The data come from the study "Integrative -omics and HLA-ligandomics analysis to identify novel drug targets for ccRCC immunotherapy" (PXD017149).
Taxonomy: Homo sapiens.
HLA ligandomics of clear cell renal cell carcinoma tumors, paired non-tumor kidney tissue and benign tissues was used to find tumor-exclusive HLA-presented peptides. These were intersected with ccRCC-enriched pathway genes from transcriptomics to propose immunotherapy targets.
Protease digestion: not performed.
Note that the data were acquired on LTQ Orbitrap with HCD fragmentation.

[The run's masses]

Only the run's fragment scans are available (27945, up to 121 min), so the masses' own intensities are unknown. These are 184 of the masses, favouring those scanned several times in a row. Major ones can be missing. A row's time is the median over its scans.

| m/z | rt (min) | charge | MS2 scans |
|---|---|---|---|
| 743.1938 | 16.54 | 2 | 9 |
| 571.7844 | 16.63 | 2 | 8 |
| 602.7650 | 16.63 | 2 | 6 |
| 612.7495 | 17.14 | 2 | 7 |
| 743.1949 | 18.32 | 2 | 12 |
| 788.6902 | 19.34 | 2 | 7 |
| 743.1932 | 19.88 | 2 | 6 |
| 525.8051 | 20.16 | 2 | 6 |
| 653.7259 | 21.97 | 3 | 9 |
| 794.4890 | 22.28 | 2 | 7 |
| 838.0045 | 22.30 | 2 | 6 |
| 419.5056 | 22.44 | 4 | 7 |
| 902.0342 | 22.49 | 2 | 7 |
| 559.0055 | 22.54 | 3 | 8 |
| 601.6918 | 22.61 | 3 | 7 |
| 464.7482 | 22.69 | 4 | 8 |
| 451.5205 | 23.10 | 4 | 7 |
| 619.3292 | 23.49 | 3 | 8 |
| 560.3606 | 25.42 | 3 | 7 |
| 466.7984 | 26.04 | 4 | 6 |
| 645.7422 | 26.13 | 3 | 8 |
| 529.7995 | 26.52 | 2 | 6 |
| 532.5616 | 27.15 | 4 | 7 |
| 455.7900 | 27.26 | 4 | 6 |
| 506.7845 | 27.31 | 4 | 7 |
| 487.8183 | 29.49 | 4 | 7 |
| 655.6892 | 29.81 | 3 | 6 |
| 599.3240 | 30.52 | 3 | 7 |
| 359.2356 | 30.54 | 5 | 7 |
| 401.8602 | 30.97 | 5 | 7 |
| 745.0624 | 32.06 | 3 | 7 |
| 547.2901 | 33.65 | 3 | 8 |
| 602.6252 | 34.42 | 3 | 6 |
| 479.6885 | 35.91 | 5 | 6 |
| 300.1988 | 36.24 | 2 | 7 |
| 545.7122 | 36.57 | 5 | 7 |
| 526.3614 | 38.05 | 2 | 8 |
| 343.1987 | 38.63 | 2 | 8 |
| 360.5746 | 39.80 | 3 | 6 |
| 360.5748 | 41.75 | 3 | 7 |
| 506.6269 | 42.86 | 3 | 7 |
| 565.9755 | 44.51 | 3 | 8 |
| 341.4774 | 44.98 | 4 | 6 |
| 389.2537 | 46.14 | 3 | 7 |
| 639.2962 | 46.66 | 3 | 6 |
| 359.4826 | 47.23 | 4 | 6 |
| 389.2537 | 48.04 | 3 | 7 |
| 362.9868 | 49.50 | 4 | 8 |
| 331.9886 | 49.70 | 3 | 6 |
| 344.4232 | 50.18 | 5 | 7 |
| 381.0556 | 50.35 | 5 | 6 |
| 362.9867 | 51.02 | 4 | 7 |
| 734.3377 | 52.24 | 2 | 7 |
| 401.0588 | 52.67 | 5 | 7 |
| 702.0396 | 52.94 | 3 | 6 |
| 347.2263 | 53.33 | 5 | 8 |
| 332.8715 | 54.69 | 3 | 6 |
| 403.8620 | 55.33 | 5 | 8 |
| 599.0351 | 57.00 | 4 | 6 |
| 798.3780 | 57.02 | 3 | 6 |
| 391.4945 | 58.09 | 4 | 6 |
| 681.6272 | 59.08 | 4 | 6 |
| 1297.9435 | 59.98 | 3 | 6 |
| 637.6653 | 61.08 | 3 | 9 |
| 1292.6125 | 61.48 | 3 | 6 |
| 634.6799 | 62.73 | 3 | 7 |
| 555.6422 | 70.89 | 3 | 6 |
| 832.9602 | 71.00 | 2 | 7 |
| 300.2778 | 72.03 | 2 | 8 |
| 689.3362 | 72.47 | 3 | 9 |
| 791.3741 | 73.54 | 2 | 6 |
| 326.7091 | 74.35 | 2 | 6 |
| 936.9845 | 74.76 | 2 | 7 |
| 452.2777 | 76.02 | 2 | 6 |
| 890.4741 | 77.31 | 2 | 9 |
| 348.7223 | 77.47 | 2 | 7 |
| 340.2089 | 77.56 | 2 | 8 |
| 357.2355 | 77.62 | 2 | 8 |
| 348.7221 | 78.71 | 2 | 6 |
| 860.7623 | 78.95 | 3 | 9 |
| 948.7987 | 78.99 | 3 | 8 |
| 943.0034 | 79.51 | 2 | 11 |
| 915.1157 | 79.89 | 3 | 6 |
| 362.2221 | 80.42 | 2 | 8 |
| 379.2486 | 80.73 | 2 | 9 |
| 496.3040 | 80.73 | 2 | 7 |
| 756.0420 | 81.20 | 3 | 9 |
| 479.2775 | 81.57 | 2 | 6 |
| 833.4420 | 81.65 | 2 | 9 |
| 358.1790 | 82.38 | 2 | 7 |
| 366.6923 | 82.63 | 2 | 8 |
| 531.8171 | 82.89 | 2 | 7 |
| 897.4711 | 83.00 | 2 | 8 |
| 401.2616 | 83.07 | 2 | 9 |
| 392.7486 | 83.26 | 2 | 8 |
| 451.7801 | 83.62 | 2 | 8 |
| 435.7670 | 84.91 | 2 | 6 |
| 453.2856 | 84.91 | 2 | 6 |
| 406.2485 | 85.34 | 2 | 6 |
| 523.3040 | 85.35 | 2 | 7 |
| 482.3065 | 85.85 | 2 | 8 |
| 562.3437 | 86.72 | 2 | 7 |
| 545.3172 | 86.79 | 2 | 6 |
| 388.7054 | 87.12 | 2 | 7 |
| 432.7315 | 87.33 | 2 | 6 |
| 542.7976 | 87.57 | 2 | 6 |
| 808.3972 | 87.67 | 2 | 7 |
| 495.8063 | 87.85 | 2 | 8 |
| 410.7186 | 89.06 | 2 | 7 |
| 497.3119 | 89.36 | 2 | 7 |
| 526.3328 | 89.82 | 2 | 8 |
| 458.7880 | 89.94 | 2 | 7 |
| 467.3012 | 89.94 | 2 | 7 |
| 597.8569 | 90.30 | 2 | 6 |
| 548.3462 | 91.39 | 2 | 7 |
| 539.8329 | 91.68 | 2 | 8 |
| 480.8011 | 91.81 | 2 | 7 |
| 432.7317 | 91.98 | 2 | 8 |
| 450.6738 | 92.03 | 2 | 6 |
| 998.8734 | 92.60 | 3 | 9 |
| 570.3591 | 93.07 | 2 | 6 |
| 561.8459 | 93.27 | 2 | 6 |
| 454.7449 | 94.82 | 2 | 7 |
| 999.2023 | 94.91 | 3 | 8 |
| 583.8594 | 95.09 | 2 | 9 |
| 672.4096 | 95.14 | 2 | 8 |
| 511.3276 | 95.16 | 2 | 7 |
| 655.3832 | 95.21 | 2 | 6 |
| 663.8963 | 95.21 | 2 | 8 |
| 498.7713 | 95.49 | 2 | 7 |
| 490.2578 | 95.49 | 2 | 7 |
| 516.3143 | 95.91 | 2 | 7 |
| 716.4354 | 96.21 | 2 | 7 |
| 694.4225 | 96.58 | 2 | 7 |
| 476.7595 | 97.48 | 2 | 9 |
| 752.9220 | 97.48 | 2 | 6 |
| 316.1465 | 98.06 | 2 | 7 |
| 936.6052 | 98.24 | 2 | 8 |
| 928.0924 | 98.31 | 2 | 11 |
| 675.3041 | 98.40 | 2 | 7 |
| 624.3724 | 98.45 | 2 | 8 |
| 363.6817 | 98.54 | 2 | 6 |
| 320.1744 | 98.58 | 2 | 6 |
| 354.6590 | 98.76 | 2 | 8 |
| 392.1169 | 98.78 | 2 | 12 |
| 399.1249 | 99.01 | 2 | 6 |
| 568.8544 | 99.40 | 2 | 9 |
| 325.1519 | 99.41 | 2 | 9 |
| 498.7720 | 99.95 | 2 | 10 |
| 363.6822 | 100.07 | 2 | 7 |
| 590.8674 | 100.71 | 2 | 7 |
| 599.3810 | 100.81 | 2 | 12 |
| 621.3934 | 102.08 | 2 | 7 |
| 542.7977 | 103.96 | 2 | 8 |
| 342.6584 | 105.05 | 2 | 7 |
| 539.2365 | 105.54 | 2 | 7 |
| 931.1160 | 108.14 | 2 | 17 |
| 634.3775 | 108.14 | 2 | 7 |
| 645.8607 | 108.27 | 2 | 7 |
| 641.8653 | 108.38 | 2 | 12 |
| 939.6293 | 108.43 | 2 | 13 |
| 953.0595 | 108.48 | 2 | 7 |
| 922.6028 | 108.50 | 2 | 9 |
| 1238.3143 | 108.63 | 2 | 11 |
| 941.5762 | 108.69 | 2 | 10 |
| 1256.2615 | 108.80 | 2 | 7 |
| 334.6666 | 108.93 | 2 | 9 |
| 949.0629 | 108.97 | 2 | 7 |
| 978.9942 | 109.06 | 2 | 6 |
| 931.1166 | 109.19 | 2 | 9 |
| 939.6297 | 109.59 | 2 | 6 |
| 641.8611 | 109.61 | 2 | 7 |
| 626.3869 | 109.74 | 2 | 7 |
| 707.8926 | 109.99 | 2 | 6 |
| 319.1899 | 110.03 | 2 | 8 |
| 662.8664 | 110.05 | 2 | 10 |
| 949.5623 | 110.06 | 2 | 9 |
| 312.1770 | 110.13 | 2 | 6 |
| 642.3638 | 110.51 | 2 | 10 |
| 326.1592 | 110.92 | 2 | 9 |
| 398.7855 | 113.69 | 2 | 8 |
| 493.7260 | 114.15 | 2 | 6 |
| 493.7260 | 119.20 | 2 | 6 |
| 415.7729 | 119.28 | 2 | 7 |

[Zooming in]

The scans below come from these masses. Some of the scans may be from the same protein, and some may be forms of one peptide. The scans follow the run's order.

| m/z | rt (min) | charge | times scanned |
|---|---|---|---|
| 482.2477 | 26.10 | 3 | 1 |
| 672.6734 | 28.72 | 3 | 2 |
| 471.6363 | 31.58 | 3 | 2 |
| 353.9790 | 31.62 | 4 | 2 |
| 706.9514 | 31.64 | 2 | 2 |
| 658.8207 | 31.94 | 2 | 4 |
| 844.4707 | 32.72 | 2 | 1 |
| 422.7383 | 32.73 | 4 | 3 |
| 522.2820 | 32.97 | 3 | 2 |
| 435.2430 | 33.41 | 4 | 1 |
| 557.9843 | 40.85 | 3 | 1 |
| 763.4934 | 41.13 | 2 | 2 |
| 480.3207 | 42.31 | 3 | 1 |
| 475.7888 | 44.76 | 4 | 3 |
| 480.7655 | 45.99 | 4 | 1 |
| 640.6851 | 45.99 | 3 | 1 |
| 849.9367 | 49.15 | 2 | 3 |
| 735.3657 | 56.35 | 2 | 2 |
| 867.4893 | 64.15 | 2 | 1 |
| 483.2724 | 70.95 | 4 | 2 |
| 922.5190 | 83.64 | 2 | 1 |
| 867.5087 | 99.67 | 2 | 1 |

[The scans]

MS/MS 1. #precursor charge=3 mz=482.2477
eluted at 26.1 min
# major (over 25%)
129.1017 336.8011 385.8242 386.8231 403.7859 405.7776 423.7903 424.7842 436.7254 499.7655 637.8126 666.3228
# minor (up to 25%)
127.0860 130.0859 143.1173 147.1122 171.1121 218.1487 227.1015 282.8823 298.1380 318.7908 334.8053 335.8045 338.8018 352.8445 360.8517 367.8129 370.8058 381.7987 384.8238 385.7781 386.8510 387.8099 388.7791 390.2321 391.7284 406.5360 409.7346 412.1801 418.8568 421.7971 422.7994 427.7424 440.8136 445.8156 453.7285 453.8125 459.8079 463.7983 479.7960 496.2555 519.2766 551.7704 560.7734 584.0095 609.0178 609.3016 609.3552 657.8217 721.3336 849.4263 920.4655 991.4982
Candidate sequences:
#1 LGGPEAAKSDETAAK - 0.99
Protein: Heat shock protein beta-1 (HSPB1, P04792)
Fragment annotation: 666.3228 y14++; 129.1017 y1-H2O; 637.8126 y13++; 721.3336 y7; 609.3016 y12++; 920.4655 y9; 849.4263 y8; 147.1122 y1; 171.1121 b2; 218.1487 y2; 991.4982 y10; 130.0859 y1-NH3; 143.1173 a2; 560.7734 y11++; 496.2555 y10++; 406.5360 y12+++; 298.1380 int PEA; 390.2321 y4; 551.7704 y11-H2O++; 519.2766 y5

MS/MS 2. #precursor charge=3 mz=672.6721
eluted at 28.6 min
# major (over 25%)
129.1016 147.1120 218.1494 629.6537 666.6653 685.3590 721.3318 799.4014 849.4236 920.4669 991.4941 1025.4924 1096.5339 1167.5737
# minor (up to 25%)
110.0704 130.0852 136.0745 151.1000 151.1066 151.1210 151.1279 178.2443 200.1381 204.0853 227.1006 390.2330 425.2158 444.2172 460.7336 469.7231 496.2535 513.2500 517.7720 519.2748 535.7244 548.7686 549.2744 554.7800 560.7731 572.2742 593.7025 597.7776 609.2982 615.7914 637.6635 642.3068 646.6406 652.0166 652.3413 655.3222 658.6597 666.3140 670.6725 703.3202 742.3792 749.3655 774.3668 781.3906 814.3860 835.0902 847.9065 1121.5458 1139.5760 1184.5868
Relative to scan 1, the neutral mass is about 571.27 Da heavier. Recurring here: scan 1's y7, y8, y9, y10, y10++, y11++, y12++ and y14++. Shifted by that mass: scan 1's b2 to 742.3792 (b7 here).
Candidate sequences:
#1 ESRAQLGGPEAAKSDETAAK - 0.99
Protein: Heat shock protein beta-1 (HSPB1, P04792)
Fragment annotation: 129.1016 y1-H2O; 721.3318 y7; 799.4014 b8; 849.4236 y8; 1167.5737 b12; 1025.4924 b10; 147.1120 y1; 920.4669 y9; 666.6653 precursor-H2O+++; 1096.5339 b11; 685.3590 b6; 991.4941 y10; 218.1494 y2; 629.6537 y19+++; 572.2742 b5; 560.7731 y11++; 609.2982 y12++; 227.1006 int PE; 742.3792 b7; 513.2500 b10++; 130.0852 y1-NH3; 425.2158 y8++; 496.2535 y10++; 460.7336 y9++; 390.2330 y4; 666.3140 y14++; 200.1381 y2-H2O; 781.3906 b8-H2O; 549.2744 b11++ 13C; 703.3202 y7-H2O; 749.3655 b15++; 1139.5760 a12; 444.2172 b4; 548.7686 b11++; 519.2748 y5

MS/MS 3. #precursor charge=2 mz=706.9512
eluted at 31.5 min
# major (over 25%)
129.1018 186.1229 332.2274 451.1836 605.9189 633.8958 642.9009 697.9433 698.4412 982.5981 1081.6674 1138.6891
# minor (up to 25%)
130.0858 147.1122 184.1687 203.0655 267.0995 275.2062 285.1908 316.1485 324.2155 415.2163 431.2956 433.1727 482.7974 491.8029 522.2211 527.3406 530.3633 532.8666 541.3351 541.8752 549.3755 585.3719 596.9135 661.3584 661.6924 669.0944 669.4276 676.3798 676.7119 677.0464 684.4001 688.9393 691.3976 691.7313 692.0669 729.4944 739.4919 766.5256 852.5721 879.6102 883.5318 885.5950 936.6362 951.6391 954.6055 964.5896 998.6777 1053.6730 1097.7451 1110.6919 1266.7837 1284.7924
Candidate sequences:
#1 SDIVIRAKVVGKK - 0.99
Protein: Metalloproteinase inhibitor 3 (TIMP3, P35625)
Fragment annotation: 633.8958 b12++; 605.9189 y11++; 1081.6674 b10; 129.1018 y1-H2O; 698.4412 precursor-H2O++ 13C; 697.9433 precursor-H2O++; 186.1229 int GK; 1138.6891 b11; 332.2274 y3; 982.5981 b9; 883.5318 b8; 431.2956 y4; 316.1485 b3; 1053.6730 a10; 147.1122 y1; 1266.7837 b12; 275.2062 y2; 954.6055 a9; 530.3633 y5; 415.2163 b4; 998.6777 y9; 684.4001 b6; 491.8029 b9++; 285.1908 int VGK; 130.0858 y1-NH3; 964.5896 b9-H2O; 885.5950 y8; 1097.7451 y10; 541.3351 b10++; 203.0655 b2; 482.7974 b9-H2O++; 729.4944 y7; 549.3755 y10++; 1110.6919 a11

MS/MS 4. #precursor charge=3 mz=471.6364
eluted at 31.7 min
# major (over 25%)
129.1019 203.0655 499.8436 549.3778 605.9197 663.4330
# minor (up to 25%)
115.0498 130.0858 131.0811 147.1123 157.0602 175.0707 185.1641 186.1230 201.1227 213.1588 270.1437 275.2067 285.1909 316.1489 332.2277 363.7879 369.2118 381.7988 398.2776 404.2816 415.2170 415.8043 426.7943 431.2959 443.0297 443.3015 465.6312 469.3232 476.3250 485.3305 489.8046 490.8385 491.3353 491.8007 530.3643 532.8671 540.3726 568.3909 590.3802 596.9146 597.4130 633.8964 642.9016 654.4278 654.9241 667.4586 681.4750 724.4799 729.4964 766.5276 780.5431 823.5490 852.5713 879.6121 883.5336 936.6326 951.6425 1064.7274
The same neutral mass as scan 3, at another charge and at about the same time. Shared peaks include scan 3's y1, y2, y3, y4, y5, y7, y10++ and y11++.
Candidate sequences:
#1 SDIVIRAKVVGKK - 0.99
Protein: Metalloproteinase inhibitor 3 (TIMP3, P35625)
Fragment annotation: 549.3778 y10++; 605.9197 y11++; 499.8436 y9++; 663.4330 y12++; 203.0655 b2; 129.1019 y1-H2O; 175.0707 a2; 316.1489 b3; 186.1230 int GK; 147.1123 y1; 431.2959 y4; 332.2277 y3; 530.3643 y5; 404.2816 y11+++; 130.0858 y1-NH3; 469.3232 int IRAK; 443.3015 y8++; 185.1641 int IV-CO; 633.8964 b12++; 465.6312 precursor-H2O+++; 491.3353 y9-NH3++; 883.5336 b8; 275.2067 y2; 285.1909 int VGK; 654.9241 y12-NH3++; 654.4278 y12-H2O++; 415.2170 b4; 213.1588 int IV; 491.8007 b9++; 729.4964 y7; 398.2776 int AKVV

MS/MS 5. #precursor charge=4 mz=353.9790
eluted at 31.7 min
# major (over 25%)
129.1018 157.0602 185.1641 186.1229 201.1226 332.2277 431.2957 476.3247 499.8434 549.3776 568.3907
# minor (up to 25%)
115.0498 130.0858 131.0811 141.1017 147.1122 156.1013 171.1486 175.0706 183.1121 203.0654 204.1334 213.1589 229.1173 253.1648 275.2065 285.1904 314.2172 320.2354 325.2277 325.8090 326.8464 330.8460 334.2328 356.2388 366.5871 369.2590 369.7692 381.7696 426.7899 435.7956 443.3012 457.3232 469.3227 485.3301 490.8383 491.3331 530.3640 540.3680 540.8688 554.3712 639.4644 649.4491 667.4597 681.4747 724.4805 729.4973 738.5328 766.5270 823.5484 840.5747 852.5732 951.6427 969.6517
Same neutral mass as scan 4, at another charge and at about the same time. The peaks in common include scan 4's y2, y3, y4, y5, y7, y8++, y9++ and y10++.
Candidate sequences:
#1 SDIVIRAKVVGKK - 0.99
Protein: Metalloproteinase inhibitor 3 (TIMP3, P35625)
Fragment annotation: 549.3776 y10++; 129.1018 y1-H2O; 499.8434 y9++; 332.2277 y3; 431.2957 y4; 147.1122 y1; 175.0706 a2; 130.0858 y1-NH3; 469.3227 int IRAK; 203.0654 b2; 540.8688 y10-NH3++; 530.3640 y5; 275.2065 y2; 491.3331 y9-NH3++; 443.3012 y8++; 356.2388 int RAK; 369.2590 int VIR; 285.1904 int VGK; 366.5871 y10+++; 314.2172 y3-H2O; 729.4973 y7

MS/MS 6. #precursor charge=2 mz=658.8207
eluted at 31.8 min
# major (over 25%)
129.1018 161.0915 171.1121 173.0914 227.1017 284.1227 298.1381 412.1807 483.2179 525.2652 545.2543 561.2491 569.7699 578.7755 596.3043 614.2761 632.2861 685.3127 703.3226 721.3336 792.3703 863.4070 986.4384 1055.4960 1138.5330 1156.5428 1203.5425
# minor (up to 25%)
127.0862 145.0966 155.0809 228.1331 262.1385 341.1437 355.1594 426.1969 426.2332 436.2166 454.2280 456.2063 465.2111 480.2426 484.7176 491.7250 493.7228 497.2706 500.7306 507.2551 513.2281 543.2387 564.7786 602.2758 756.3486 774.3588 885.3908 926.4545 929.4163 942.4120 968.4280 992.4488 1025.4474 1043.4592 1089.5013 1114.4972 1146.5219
Relative to scan 1, this peptide measures about 128.09 Da lighter. Recurring here: scan 1's b2. Moved by the same mass, divided by the ion's charge: that scan's y4 to 262.1385 (y3 here), y8 to 721.3336 (y7 here), y9 to 792.3703 (y8 here), y10 to 863.4070 (y9 here), y12++ to 545.2543 (y11++ here).
Candidate sequences:
#1 LGGPEAAKSDETAA - 0.99
Protein: Heat shock protein beta-1 (HSPB1, P04792)
Fragment annotation: 161.0915 y2; 1055.4960 b11; 792.3703 y8; 173.0914 int TA; 863.4070 y9; 1156.5428 b12; 703.3226 y7-H2O; 525.2652 b6; 545.2543 y11++; 569.7699 b12-H2O++; 227.1017 int PE; 596.3043 b7; 284.1227 int GPE; 1203.5425 y13; 721.3336 y7; 171.1121 b2; 298.1381 int PEA; 578.7755 b12++; 1138.5330 b12-H2O; 155.0809 int GP; 926.4545 b10; 228.1331 b3; 774.3588 y8-H2O; 341.1437 int GGPE; 497.2706 a6; 145.0966 int TA-CO; 992.4488 y10; 262.1385 y3; 454.2280 b5; 436.2166 b5-H2O; 507.2551 b6-H2O; 127.0862 int GP-CO; 355.1594 int GPEA; 602.2758 y13++; 1146.5219 y12; 1089.5013 y11; 426.2332 a5

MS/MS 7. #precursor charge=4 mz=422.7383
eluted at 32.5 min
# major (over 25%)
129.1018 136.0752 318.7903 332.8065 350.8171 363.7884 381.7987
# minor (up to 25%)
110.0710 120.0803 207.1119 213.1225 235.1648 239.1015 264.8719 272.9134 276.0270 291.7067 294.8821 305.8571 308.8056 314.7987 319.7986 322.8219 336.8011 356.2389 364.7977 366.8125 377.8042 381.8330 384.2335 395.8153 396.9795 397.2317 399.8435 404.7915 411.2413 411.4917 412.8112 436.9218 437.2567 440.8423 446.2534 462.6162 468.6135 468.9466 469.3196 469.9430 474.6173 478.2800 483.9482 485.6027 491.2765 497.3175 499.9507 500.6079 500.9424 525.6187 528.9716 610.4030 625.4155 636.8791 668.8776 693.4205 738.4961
Candidate sequences:
#1 INRIIKVM[Oxidation]KHEAYG - 0.90
Protein: Collagen alpha-2(VI) chain (COL6A2, P12110)
Fragment annotation: 136.0752 Y immonium; 483.9482 b12+++; 239.1015 y2; 497.3175 b4; 384.2335 b3; 110.0710 H immonium; 610.4030 b5; 738.4961 b6; 525.6187 y13+++; 469.3196 a4; 356.2389 a3

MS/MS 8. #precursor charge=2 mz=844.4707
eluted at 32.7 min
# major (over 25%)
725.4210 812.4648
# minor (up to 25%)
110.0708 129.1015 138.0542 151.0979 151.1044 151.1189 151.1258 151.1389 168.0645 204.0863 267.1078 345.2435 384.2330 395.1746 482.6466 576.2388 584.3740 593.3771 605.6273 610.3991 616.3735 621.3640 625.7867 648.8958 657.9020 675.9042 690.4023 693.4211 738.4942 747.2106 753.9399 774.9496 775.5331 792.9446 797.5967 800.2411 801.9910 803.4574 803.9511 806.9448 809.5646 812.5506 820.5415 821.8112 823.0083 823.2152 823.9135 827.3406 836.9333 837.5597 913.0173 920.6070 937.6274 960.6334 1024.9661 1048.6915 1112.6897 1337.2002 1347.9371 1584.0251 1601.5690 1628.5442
Same neutral mass as scan 7, at another charge and at about the same time. Shared peaks include that scan's b3, b5 and b6.
Candidate sequences:
#1 INRIIKVM[Oxidation]KHEAYG - 0.99
Protein: Collagen alpha-2(VI) chain (COL6A2, P12110)
Fragment annotation: 812.4648 precursor-CH4SO++; 725.4210 b12++; 806.9448 b13++; 616.3735 b10-H2O++; 1112.6897 b9; 576.2388 y5; 384.2330 b3; 738.4942 b6; 809.5646 a7; 1048.6915 b9-CH4SO; 610.3991 b5; 837.5597 b7; 110.0708 H immonium; 820.5415 b7-NH3; 593.3771 b5-NH3

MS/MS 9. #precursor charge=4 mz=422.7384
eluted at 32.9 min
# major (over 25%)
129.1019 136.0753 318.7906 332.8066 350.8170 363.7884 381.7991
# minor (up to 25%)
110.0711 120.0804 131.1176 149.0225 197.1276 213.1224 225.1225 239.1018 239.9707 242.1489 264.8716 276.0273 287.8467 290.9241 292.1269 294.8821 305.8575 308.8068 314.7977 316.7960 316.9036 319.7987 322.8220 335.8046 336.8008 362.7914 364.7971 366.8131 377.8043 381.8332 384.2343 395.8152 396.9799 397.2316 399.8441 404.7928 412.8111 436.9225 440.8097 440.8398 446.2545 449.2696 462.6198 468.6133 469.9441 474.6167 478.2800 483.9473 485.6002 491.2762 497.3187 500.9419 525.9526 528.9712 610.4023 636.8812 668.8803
The same precursor as scan 7 and at about the same time. The peaks in common include that scan's b3, b4, b5, b12+++ and y2.
Candidate sequences:
#1 INRIIKVM[Oxidation]KHEAYG - 0.90
Protein: Collagen alpha-2(VI) chain (COL6A2, P12110)
Fragment annotation: 136.0753 Y immonium; 110.0711 H immonium; 483.9473 b12+++; 497.3187 b4; 239.1018 y2; 384.2343 b3; 610.4023 b5; 292.1269 y3-H2O

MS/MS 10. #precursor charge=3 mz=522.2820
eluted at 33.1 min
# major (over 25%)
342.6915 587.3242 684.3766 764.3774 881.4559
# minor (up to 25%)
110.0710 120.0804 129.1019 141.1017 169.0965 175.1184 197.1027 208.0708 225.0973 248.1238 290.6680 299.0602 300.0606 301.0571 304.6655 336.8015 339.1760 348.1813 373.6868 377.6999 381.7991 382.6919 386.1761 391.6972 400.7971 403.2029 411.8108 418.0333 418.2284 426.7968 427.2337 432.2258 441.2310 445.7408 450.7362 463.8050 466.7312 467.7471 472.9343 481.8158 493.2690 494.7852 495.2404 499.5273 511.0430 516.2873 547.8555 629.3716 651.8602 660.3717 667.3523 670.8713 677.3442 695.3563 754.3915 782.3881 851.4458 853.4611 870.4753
Candidate sequences:
#1 SHNRISSVPAINNR - 0.99
Protein: Prolargin (PRELP, P51888)
Fragment annotation: 684.3766 y6; 342.6915 y6++; 587.3242 y5; 881.4559 b8; 764.3774 b7-H2O; 853.4611 a8; 391.6972 b7++; 382.6919 b7-H2O++; 516.2873 y4; 782.3881 b7; 670.8713 y12++; 225.0973 b2; 348.1813 b6++; 403.2029 y3; 441.2310 b8++; 169.0965 int PA; 432.2258 b8-H2O++; 141.1017 int PA-CO; 667.3523 y6-NH3; 754.3915 a7; 339.1760 b6-H2O++; 304.6655 b5++; 248.1238 b4++; 175.1184 y1; 495.2404 b4; 386.1761 y3-NH3; 677.3442 b6-H2O; 870.4753 y8; 695.3563 b6; 110.0710 H immonium; 493.2690 y13+++; 197.1027 a2

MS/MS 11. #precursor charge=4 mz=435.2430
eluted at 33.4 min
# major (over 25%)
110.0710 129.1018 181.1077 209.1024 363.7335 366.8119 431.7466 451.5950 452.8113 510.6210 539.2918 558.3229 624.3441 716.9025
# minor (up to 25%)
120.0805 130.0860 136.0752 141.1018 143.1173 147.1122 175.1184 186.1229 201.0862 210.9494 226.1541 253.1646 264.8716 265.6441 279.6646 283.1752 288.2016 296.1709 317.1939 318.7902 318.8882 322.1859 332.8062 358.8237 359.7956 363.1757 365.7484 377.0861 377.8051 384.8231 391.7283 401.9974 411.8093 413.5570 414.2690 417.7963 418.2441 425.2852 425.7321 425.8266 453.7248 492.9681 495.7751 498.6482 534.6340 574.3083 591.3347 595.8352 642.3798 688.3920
Candidate sequences:
#1 HAPGKGLSQSALPYRR - 0.99
Protein: Small ribosomal subunit protein uS15 (RPS13, P62277)
Fragment annotation: 539.2918 y9++; 209.1024 b2; 624.3441 y11++; 110.0710 H immonium; 181.1077 a2; 510.6210 y14+++; 716.9025 y13++; 431.7466 y7++; 574.3083 b12++; 495.7751 y8++; 595.8352 y10++; 175.1184 y1; 283.1752 int PGK; 591.3347 y4; 186.1229 int GK; 136.0752 Y immonium; 322.1859 b7-H2O++; 363.1757 b4; 688.3920 y12++; 296.1709 y4++; 265.6441 b6-H2O++

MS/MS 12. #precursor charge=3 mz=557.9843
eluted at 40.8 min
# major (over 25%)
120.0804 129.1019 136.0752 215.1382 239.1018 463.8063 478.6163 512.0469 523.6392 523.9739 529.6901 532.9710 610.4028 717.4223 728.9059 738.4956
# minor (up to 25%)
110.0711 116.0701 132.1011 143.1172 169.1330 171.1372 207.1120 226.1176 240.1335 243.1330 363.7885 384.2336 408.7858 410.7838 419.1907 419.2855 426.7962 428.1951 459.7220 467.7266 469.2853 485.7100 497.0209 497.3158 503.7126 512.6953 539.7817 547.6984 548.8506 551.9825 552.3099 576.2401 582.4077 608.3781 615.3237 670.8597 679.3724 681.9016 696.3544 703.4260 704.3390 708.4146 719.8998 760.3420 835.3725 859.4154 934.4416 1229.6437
Relative to scan 7, this peptide measures about 15.99 Da lighter. Shared peaks include scan 7's b3, b4, b5, b6 and y2.
Candidate sequences:
#1 INRIIKVMKHEAYG - 0.99
Protein: Collagen alpha-2(VI) chain (COL6A2, P12110)
Fragment annotation: 136.0752 Y immonium; 717.4223 b12++; 239.1018 y2; 610.4028 b5; 738.4956 b6; 419.2855 b7++; 110.0711 H immonium; 835.3725 y7; 608.3781 b10-H2O++; 681.9016 b11++; 497.3158 b4; 552.3099 precursor-NH3+++; 551.9825 precursor-H2O+++; 934.4416 y8; 582.4077 a5; 708.4146 b12-H2O++; 467.7266 y8++; 384.2336 b3; 704.3390 y6; 576.2401 y5; 548.8506 b9++

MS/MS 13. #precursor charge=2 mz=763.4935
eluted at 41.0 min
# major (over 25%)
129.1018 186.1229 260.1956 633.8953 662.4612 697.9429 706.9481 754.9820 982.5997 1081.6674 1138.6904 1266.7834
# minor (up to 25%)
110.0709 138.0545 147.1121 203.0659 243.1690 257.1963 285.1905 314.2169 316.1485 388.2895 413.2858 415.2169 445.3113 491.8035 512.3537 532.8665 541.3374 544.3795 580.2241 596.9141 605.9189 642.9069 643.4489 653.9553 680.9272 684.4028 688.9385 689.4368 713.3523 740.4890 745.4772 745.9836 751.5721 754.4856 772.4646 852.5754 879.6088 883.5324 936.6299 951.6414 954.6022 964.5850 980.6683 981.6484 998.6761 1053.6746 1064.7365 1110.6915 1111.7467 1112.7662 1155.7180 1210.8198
Compared with scan 3, the neutral mass is about 113.08 Da heavier. The peaks in common include scan 3's b8, b9, b9++, b10, b10++, b11, b12 and b12++. Moved by the same mass: that scan's y1 to 260.1956 (y2 here), y2 to 388.2895 (y3 here), y3 to 445.3113 (y4 here), y4 to 544.3795 (y5 here), y5 to 643.4489 (y6 here).
Candidate sequences:
#1 SDIVIRAKVVGKKL - 0.99
Protein: Metalloproteinase inhibitor 3 (TIMP3, P35625)
Fragment annotation: 697.9429 b13++; 633.8953 b12++; 260.1956 y2; 1266.7834 b12; 1081.6674 b10; 662.4612 y12++; 186.1229 int GK; 982.5997 b9; 754.9820 precursor-NH3++; 1138.6904 b11; 883.5324 b8; 445.3113 y4; 316.1485 b3; 754.4856 precursor-H2O++; 1053.6746 a10; 689.4368 b13-H2O++ 13C; 544.3795 y5; 688.9385 b13-H2O++; 314.2169 int GKK; 954.6022 a9; 415.2169 b4; 388.2895 y3; 243.1690 y2-NH3; 643.4489 y6; 684.4028 b6; 285.1905 int VGK; 257.1963 int KK; 964.5850 b9-H2O; 998.6761 y9; 541.3374 b10++; 605.9189 y11++; 203.0659 b2; 491.8035 b9++; 413.2858 int VGKK; 1210.8198 y11; 981.6484 y9-NH3; 1110.6915 a11

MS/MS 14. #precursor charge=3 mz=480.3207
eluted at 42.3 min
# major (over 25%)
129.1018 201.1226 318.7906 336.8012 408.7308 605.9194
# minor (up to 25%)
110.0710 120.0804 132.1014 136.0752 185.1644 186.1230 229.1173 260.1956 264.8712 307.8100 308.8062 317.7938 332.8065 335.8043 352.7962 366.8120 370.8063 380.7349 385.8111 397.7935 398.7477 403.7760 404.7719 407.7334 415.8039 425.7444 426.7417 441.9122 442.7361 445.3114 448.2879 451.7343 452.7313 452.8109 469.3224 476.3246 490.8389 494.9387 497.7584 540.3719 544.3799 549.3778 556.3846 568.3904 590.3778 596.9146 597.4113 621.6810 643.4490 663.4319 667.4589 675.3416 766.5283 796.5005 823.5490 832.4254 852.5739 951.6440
Relative to scan 13, the neutral mass is about 87.03 Da lighter. Shared peaks include scan 13's y2, y4, y5, y6 and y11++. Shifted by that mass, divided by the ion's charge: that scan's b3 to 229.1173 (b2 here), b8 to 796.5005 (b7 here), b9++ to 448.2879 (b8++ here), b12++ to 590.3778 (b11++ here).
Candidate sequences:
#1 DIVIRAKVVGKKL - 0.99
Protein: Metalloproteinase inhibitor 3 (TIMP3, P35625)
Fragment annotation: 201.1226 a2; 605.9194 y11++; 556.3846 y10++; 229.1173 b2; 260.1956 y2; 544.3799 y5; 445.3114 y4; 796.5005 b7; 597.4113 y11-NH3++; 643.4490 y6; 469.3224 int IRAK; 448.2879 b8++; 590.3778 b11++; 132.1014 y1

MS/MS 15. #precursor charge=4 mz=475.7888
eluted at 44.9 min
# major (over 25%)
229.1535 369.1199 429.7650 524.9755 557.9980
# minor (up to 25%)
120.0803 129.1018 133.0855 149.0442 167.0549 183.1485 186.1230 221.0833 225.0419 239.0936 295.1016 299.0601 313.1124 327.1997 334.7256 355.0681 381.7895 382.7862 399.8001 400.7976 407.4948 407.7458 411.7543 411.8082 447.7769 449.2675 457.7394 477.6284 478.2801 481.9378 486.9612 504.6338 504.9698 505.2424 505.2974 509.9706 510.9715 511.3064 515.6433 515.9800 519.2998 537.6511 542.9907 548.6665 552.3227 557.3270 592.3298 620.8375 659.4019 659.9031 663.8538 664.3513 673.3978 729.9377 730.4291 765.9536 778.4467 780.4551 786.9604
Candidate sequences:
#1 NIRHRRGEKVVINVPI - 0.85
Protein: Glutamate--cysteine ligase catalytic subunit (GCLC, P48506)
Fragment annotation: 229.1535 y2; 557.9980 b14+++; 524.9755 b13+++; 786.9604 b13++; 778.4467 b13-NH3++; 486.9612 b12+++; 673.3978 b11++; 449.2675 b11+++; 729.9377 b12++; 327.1997 int VIN

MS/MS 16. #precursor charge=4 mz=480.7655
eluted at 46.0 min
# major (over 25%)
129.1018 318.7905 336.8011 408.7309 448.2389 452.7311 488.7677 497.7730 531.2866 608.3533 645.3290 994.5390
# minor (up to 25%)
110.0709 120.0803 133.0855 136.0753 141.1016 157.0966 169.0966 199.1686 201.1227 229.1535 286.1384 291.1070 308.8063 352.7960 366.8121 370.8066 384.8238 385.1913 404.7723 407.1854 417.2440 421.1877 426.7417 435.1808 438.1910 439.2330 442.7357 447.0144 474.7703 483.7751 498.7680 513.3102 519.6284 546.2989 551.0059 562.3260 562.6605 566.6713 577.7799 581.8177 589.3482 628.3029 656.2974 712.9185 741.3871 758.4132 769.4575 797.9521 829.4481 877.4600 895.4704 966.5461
Candidate sequences:
#1 LSHNRISSVPAINNRLE - 0.99
Protein: Prolargin (PRELP, P51888)
Fragment annotation: 645.3290 y5; 497.7730 b9++; 994.5390 b9; 448.2389 b8++; 488.7677 b9-H2O++; 531.2866 y4; 439.2330 b8-H2O++; 581.8177 b11++; 546.2989 b10++; 628.3029 y5-NH3; 758.4132 y6; 877.4600 b8-H2O; 966.5461 a9; 895.4704 b8; 417.2440 y3; 741.3871 y6-NH3; 385.1913 int NNR; 201.1227 b2; 110.0709 H immonium; 829.4481 y7

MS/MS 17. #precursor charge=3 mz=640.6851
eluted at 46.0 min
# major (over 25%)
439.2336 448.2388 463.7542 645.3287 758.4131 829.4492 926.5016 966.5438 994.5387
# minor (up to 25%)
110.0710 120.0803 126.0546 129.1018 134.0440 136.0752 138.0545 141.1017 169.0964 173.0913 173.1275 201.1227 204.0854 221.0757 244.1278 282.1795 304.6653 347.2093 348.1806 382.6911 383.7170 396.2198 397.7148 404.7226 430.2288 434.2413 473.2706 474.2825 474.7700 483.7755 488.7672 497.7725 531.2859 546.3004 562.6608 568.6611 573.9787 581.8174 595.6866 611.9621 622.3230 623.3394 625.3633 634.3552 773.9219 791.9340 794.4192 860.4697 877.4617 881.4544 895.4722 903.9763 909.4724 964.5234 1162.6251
Same neutral mass as scan 16, at another charge and at about the same time. Shared peaks include scan 16's b9, b9++, b10++, b11++, y4, y5, y6 and y7.
Candidate sequences:
#1 LSHNRISSVPAINNRLE - 0.99
Protein: Prolargin (PRELP, P51888)
Fragment annotation: 926.5016 y8; 463.7542 y8++; 994.5387 b9; 829.4492 y7; 645.3287 y5; 758.4131 y6; 448.2388 b8++; 966.5438 a9; 439.2336 b8-H2O++; 877.4617 b8-H2O; 895.4722 b8; 169.0964 int PA; 488.7672 b9-H2O++; 497.7725 b9++; 110.0710 H immonium; 860.4697 y15++; 141.1017 int PA-CO; 404.7226 b7++; 791.9340 y14++; 903.9763 y16++; 531.2859 y4; 581.8174 b11++; 909.4724 y8-NH3; 546.3004 b10++; 1162.6251 b11; 201.1227 b2; 304.6653 b5++; 396.2198 int PAIN; 173.1275 a2; 282.1795 int PAI; 573.9787 y15+++

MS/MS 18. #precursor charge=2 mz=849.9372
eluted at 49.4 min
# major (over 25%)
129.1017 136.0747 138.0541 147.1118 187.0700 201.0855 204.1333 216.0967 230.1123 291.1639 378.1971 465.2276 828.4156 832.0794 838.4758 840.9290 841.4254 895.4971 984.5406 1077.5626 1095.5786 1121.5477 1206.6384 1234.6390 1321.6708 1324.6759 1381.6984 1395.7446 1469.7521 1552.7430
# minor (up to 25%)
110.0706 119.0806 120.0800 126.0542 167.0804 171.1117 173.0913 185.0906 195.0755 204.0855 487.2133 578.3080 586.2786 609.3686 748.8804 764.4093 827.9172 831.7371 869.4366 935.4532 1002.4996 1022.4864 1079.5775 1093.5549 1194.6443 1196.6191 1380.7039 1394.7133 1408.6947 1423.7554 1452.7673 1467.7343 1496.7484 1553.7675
Candidate sequences:
#1 TTGNYRIESVLSSSGK - 0.99
Protein: Ganglioside GM2 activator (GM2A, P17900)
Fragment annotation: 129.1017 y1-H2O; 465.2276 y5; 1234.6390 b11; 291.1639 y3; 1121.5477 b10; 841.4254 precursor-NH3++; 204.1333 y2; 840.9290 precursor-H2O++; 136.0747 Y immonium; 378.1971 y4; 147.1118 y1; 1552.7430 b15; 1206.6384 a11; 1321.6708 b12; 935.4532 b8; 1496.7484 y14; 1408.6947 b13; 1022.4864 b9; 185.0906 b2-H2O; 578.3080 y6; 1093.5549 a10; 1380.7039 a13; 764.4093 y8; 748.8804 y14++
Probably co-isolated: TQPIRIEPSSSQVAEG (2+, m/z 849.94): 230.1123 b2; 838.4758 b7; 1196.6191 b11; 1324.6759 b12; 1469.7521 y14

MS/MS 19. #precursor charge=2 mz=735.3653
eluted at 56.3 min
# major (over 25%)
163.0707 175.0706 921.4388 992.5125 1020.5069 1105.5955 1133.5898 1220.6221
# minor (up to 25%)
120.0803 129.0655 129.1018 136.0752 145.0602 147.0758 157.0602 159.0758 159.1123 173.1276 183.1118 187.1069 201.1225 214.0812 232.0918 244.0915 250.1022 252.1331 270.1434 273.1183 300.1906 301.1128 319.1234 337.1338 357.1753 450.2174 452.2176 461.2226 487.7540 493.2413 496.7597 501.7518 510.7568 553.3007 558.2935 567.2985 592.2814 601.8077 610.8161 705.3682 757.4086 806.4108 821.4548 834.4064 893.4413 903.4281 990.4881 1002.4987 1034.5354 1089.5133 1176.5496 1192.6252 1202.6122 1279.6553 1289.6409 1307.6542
Candidate sequences:
#1 TGNYRIESVLSSSG - 0.99
Protein: Ganglioside GM2 activator (GM2A, P17900)
Fragment annotation: 1020.5069 b9; 1133.5898 b10; 163.0707 y2; 921.4388 b8; 992.5125 a9; 175.0706 int SS; 1220.6221 b11; 1105.5955 a10; 834.4064 b7; 250.1022 y3; 145.0602 y2-H2O; 903.4281 b8-H2O; 147.0758 int SS-CO; 501.7518 b9-H2O++; 1202.6122 b11-H2O; 232.0918 y3-H2O; 510.7568 b9++; 452.2176 b8-H2O++; 157.0602 int SS-H2O; 337.1338 y4; 1192.6252 a11; 201.1225 int LS; 592.2814 b5; 136.0752 Y immonium; 461.2226 b8++; 319.1234 y4-H2O; 450.2174 y5; 1307.6542 b12; 187.1069 int SV; 1002.4987 b9-H2O; 1279.6553 a12; 173.1276 int LS-CO; 705.3682 b6; 1289.6409 b12-H2O; 183.1118 int LS-H2O; 159.0758 b2; 159.1123 int SV-CO; 567.2985 b10++; 300.1906 int SVL; 806.4108 a7; 610.8161 b11++; 1034.5354 y10; 558.2935 b10-H2O++; 273.1183 b3; 601.8077 b11-H2O++; 893.4413 a8

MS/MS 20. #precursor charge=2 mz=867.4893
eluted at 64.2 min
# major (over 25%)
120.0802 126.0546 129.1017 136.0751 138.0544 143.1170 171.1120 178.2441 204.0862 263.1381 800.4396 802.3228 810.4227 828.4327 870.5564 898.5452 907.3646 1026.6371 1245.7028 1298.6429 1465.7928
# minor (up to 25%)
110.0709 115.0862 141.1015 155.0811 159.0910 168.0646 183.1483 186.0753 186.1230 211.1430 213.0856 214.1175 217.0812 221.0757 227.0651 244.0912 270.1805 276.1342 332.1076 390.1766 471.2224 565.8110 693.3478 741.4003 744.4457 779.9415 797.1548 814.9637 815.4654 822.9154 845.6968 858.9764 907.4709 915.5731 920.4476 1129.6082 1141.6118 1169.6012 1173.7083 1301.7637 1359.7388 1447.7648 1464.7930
Candidate sequences:
#1 GIVPLRYVKFQNVNS - 0.99
Protein: Thioredoxin-like protein 1 (TXNL1, O43396)
Fragment annotation: 171.1120 b2; 136.0751 Y immonium; 120.0802 F immonium; 1026.6371 b9; 143.1170 a2; 870.5564 a8; 898.5452 b8; 858.9764 precursor-NH3++; 1301.7637 b11; 1173.7083 b10; 815.4654 b14++ 13C; 1464.7930 y12; 270.1805 b3; 1447.7648 y12-NH3; 390.1766 int FQN; 814.9637 b14++
Probably co-isolated: LPSRTWSPPFESEDS (2+, m/z 867.90): 211.1430 b2; 221.0757 y2; 741.4003 b6; 828.4327 b7; 907.3646 y8; 1169.6012 b10; 1298.6429 b11

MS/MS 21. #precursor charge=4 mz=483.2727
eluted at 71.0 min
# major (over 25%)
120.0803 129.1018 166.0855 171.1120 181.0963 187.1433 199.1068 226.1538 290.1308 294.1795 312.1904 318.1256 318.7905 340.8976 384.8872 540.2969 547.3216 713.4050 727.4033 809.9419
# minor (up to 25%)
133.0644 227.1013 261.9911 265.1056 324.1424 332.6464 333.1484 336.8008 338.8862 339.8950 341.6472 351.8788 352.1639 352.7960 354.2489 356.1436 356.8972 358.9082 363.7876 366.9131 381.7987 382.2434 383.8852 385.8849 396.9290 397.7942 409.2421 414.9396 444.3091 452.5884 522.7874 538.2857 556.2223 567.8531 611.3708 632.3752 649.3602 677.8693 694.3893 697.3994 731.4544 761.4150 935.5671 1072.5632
Candidate sequences:
#1 PTIPEEEAKKLFPKGVF - 0.99
Protein: Peroxiredoxin-6 (PRDX6, P30041)
Fragment annotation: 120.0803 F immonium; 547.3216 y5; 166.0855 y1; 199.1068 b2; 181.0963 b2-H2O; 809.9419 y14++; 540.2969 y14+++; 294.1795 b3-H2O; 312.1904 b3; 171.1120 a2; 538.2857 b5; 409.2421 b4; 356.1436 int PEE; 382.2434 int PKGV; 694.3893 y6; 935.5671 y8; 632.3752 y11++; 567.8531 y10++; 761.4150 y13++; 556.2223 int PEEEA

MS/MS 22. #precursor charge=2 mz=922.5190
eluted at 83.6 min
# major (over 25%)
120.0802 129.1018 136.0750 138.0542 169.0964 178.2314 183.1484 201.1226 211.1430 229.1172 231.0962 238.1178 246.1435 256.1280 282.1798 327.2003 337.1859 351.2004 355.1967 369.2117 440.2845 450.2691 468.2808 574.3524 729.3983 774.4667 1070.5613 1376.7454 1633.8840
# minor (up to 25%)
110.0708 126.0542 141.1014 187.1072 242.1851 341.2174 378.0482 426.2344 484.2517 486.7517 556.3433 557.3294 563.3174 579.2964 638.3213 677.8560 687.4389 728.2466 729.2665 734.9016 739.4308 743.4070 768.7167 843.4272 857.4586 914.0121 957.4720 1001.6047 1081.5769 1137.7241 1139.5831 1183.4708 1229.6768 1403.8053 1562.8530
Candidate sequences:
#1 LPASVFNNQVSLKSLNL - 0.99
Protein: Toll-like receptor 3 (TLR3, O15455)
Fragment annotation: 211.1430 b2; 574.3524 y5; 183.1484 a2; 256.1280 int PAS; 351.2004 b4-H2O; 440.2845 a5; 450.2691 b5-H2O; 282.1798 b3; 369.2117 b4; 1070.5613 b10; 246.1435 y2; 1376.7454 y12; 774.4667 y7; 169.0964 int PA; 238.1178 int PAS-H2O; 1633.8840 y15; 229.1172 y2-NH3; 355.1967 int PASV; 468.2808 b5; 120.0802 F immonium; 201.1226 int SL; 729.3983 b7; 1139.5831 b11-H2O; 557.3294 y5-NH3; 1229.6768 y11; 687.4389 y6; 341.2174 y3-H2O; 1001.6047 y9; 734.9016 b14-NH3++; 914.0121 precursor-NH3++; 857.4586 y16-NH3++; 743.4070 b14++; 242.1851 int LK; 141.1014 int PA-CO; 187.1072 int SV; 1562.8530 y14; 556.3433 y5-H2O; 843.4272 b8

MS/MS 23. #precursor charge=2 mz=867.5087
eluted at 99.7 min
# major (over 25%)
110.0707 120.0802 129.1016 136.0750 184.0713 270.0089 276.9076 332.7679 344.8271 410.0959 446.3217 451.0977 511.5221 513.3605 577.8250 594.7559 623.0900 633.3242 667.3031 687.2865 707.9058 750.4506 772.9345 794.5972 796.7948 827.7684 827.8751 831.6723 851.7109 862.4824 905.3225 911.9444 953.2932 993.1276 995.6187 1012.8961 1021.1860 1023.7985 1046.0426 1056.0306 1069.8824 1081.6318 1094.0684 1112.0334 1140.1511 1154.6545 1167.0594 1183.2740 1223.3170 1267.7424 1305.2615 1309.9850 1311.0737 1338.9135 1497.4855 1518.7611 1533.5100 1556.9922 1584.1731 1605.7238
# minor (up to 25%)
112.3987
Candidate sequences: no confident match

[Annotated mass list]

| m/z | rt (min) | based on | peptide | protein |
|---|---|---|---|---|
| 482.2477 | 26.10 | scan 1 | LGGPEAAKSDETAAK | HSPB1 |
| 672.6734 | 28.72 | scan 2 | ESRAQLGGPEAAKSDETAAK | HSPB1 |
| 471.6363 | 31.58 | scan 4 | SDIVIRAKVVGKK | TIMP3 |
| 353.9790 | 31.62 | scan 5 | SDIVIRAKVVGKK | TIMP3 |
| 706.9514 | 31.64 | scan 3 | SDIVIRAKVVGKK | TIMP3 |
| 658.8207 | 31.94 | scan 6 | LGGPEAAKSDETAA | HSPB1 |
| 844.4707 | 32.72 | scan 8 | INRIIKVM[Oxidation]KHEAYG | COL6A2 |
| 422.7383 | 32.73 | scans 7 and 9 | INRIIKVM[Oxidation]KHEAYG | COL6A2 |
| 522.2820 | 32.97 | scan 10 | SHNRISSVPAINNR | PRELP |
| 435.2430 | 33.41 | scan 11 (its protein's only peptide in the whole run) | HAPGKGLSQSALPYRR | RPS13 (rests on one peptide) |
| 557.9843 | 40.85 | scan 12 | INRIIKVMKHEAYG | COL6A2 |
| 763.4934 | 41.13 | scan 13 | SDIVIRAKVVGKKL | TIMP3 |
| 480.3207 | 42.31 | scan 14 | DIVIRAKVVGKKL | TIMP3 |
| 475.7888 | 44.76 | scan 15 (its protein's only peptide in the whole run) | NIRHRRGEKVVINVPI | GCLC (rests on one peptide) |
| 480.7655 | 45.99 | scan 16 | LSHNRISSVPAINNRLE | PRELP |
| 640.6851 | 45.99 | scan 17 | LSHNRISSVPAINNRLE | PRELP |
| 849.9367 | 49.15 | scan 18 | TTGNYRIESVLSSSGK | GM2A |
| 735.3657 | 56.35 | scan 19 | TGNYRIESVLSSSG | GM2A |
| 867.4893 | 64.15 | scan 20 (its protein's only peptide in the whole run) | GIVPLRYVKFQNVNS | TXNL1 (rests on one peptide) |
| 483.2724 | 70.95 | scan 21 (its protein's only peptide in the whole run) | PTIPEEEAKKLFPKGVF | PRDX6 (rests on one peptide) |
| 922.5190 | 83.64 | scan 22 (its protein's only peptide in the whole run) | LPASVFNNQVSLKSLNL | TLR3 (rests on one peptide) |
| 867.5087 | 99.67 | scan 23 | unassigned | - |

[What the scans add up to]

- Scans 1, 2 and 6: 3 peptides of Heat shock protein beta-1 (HSPB1, P04792). These scans cover residues 186-205 of its 205 residues.
- Scans 3, 4, 5, 13 and 14: 3 peptides of Metalloproteinase inhibitor 3 (TIMP3, P35625). These scans cover residues 38-51 of its 211 residues.
- Scans 10, 16 and 17: 2 peptides of Prolargin (PRELP, P51888). These scans cover residues 298-314 of its 382 residues.
- Scans 18 and 19: 2 peptides of Ganglioside GM2 activator (GM2A, P17900). These scans cover residues 164-179 of its 193 residues.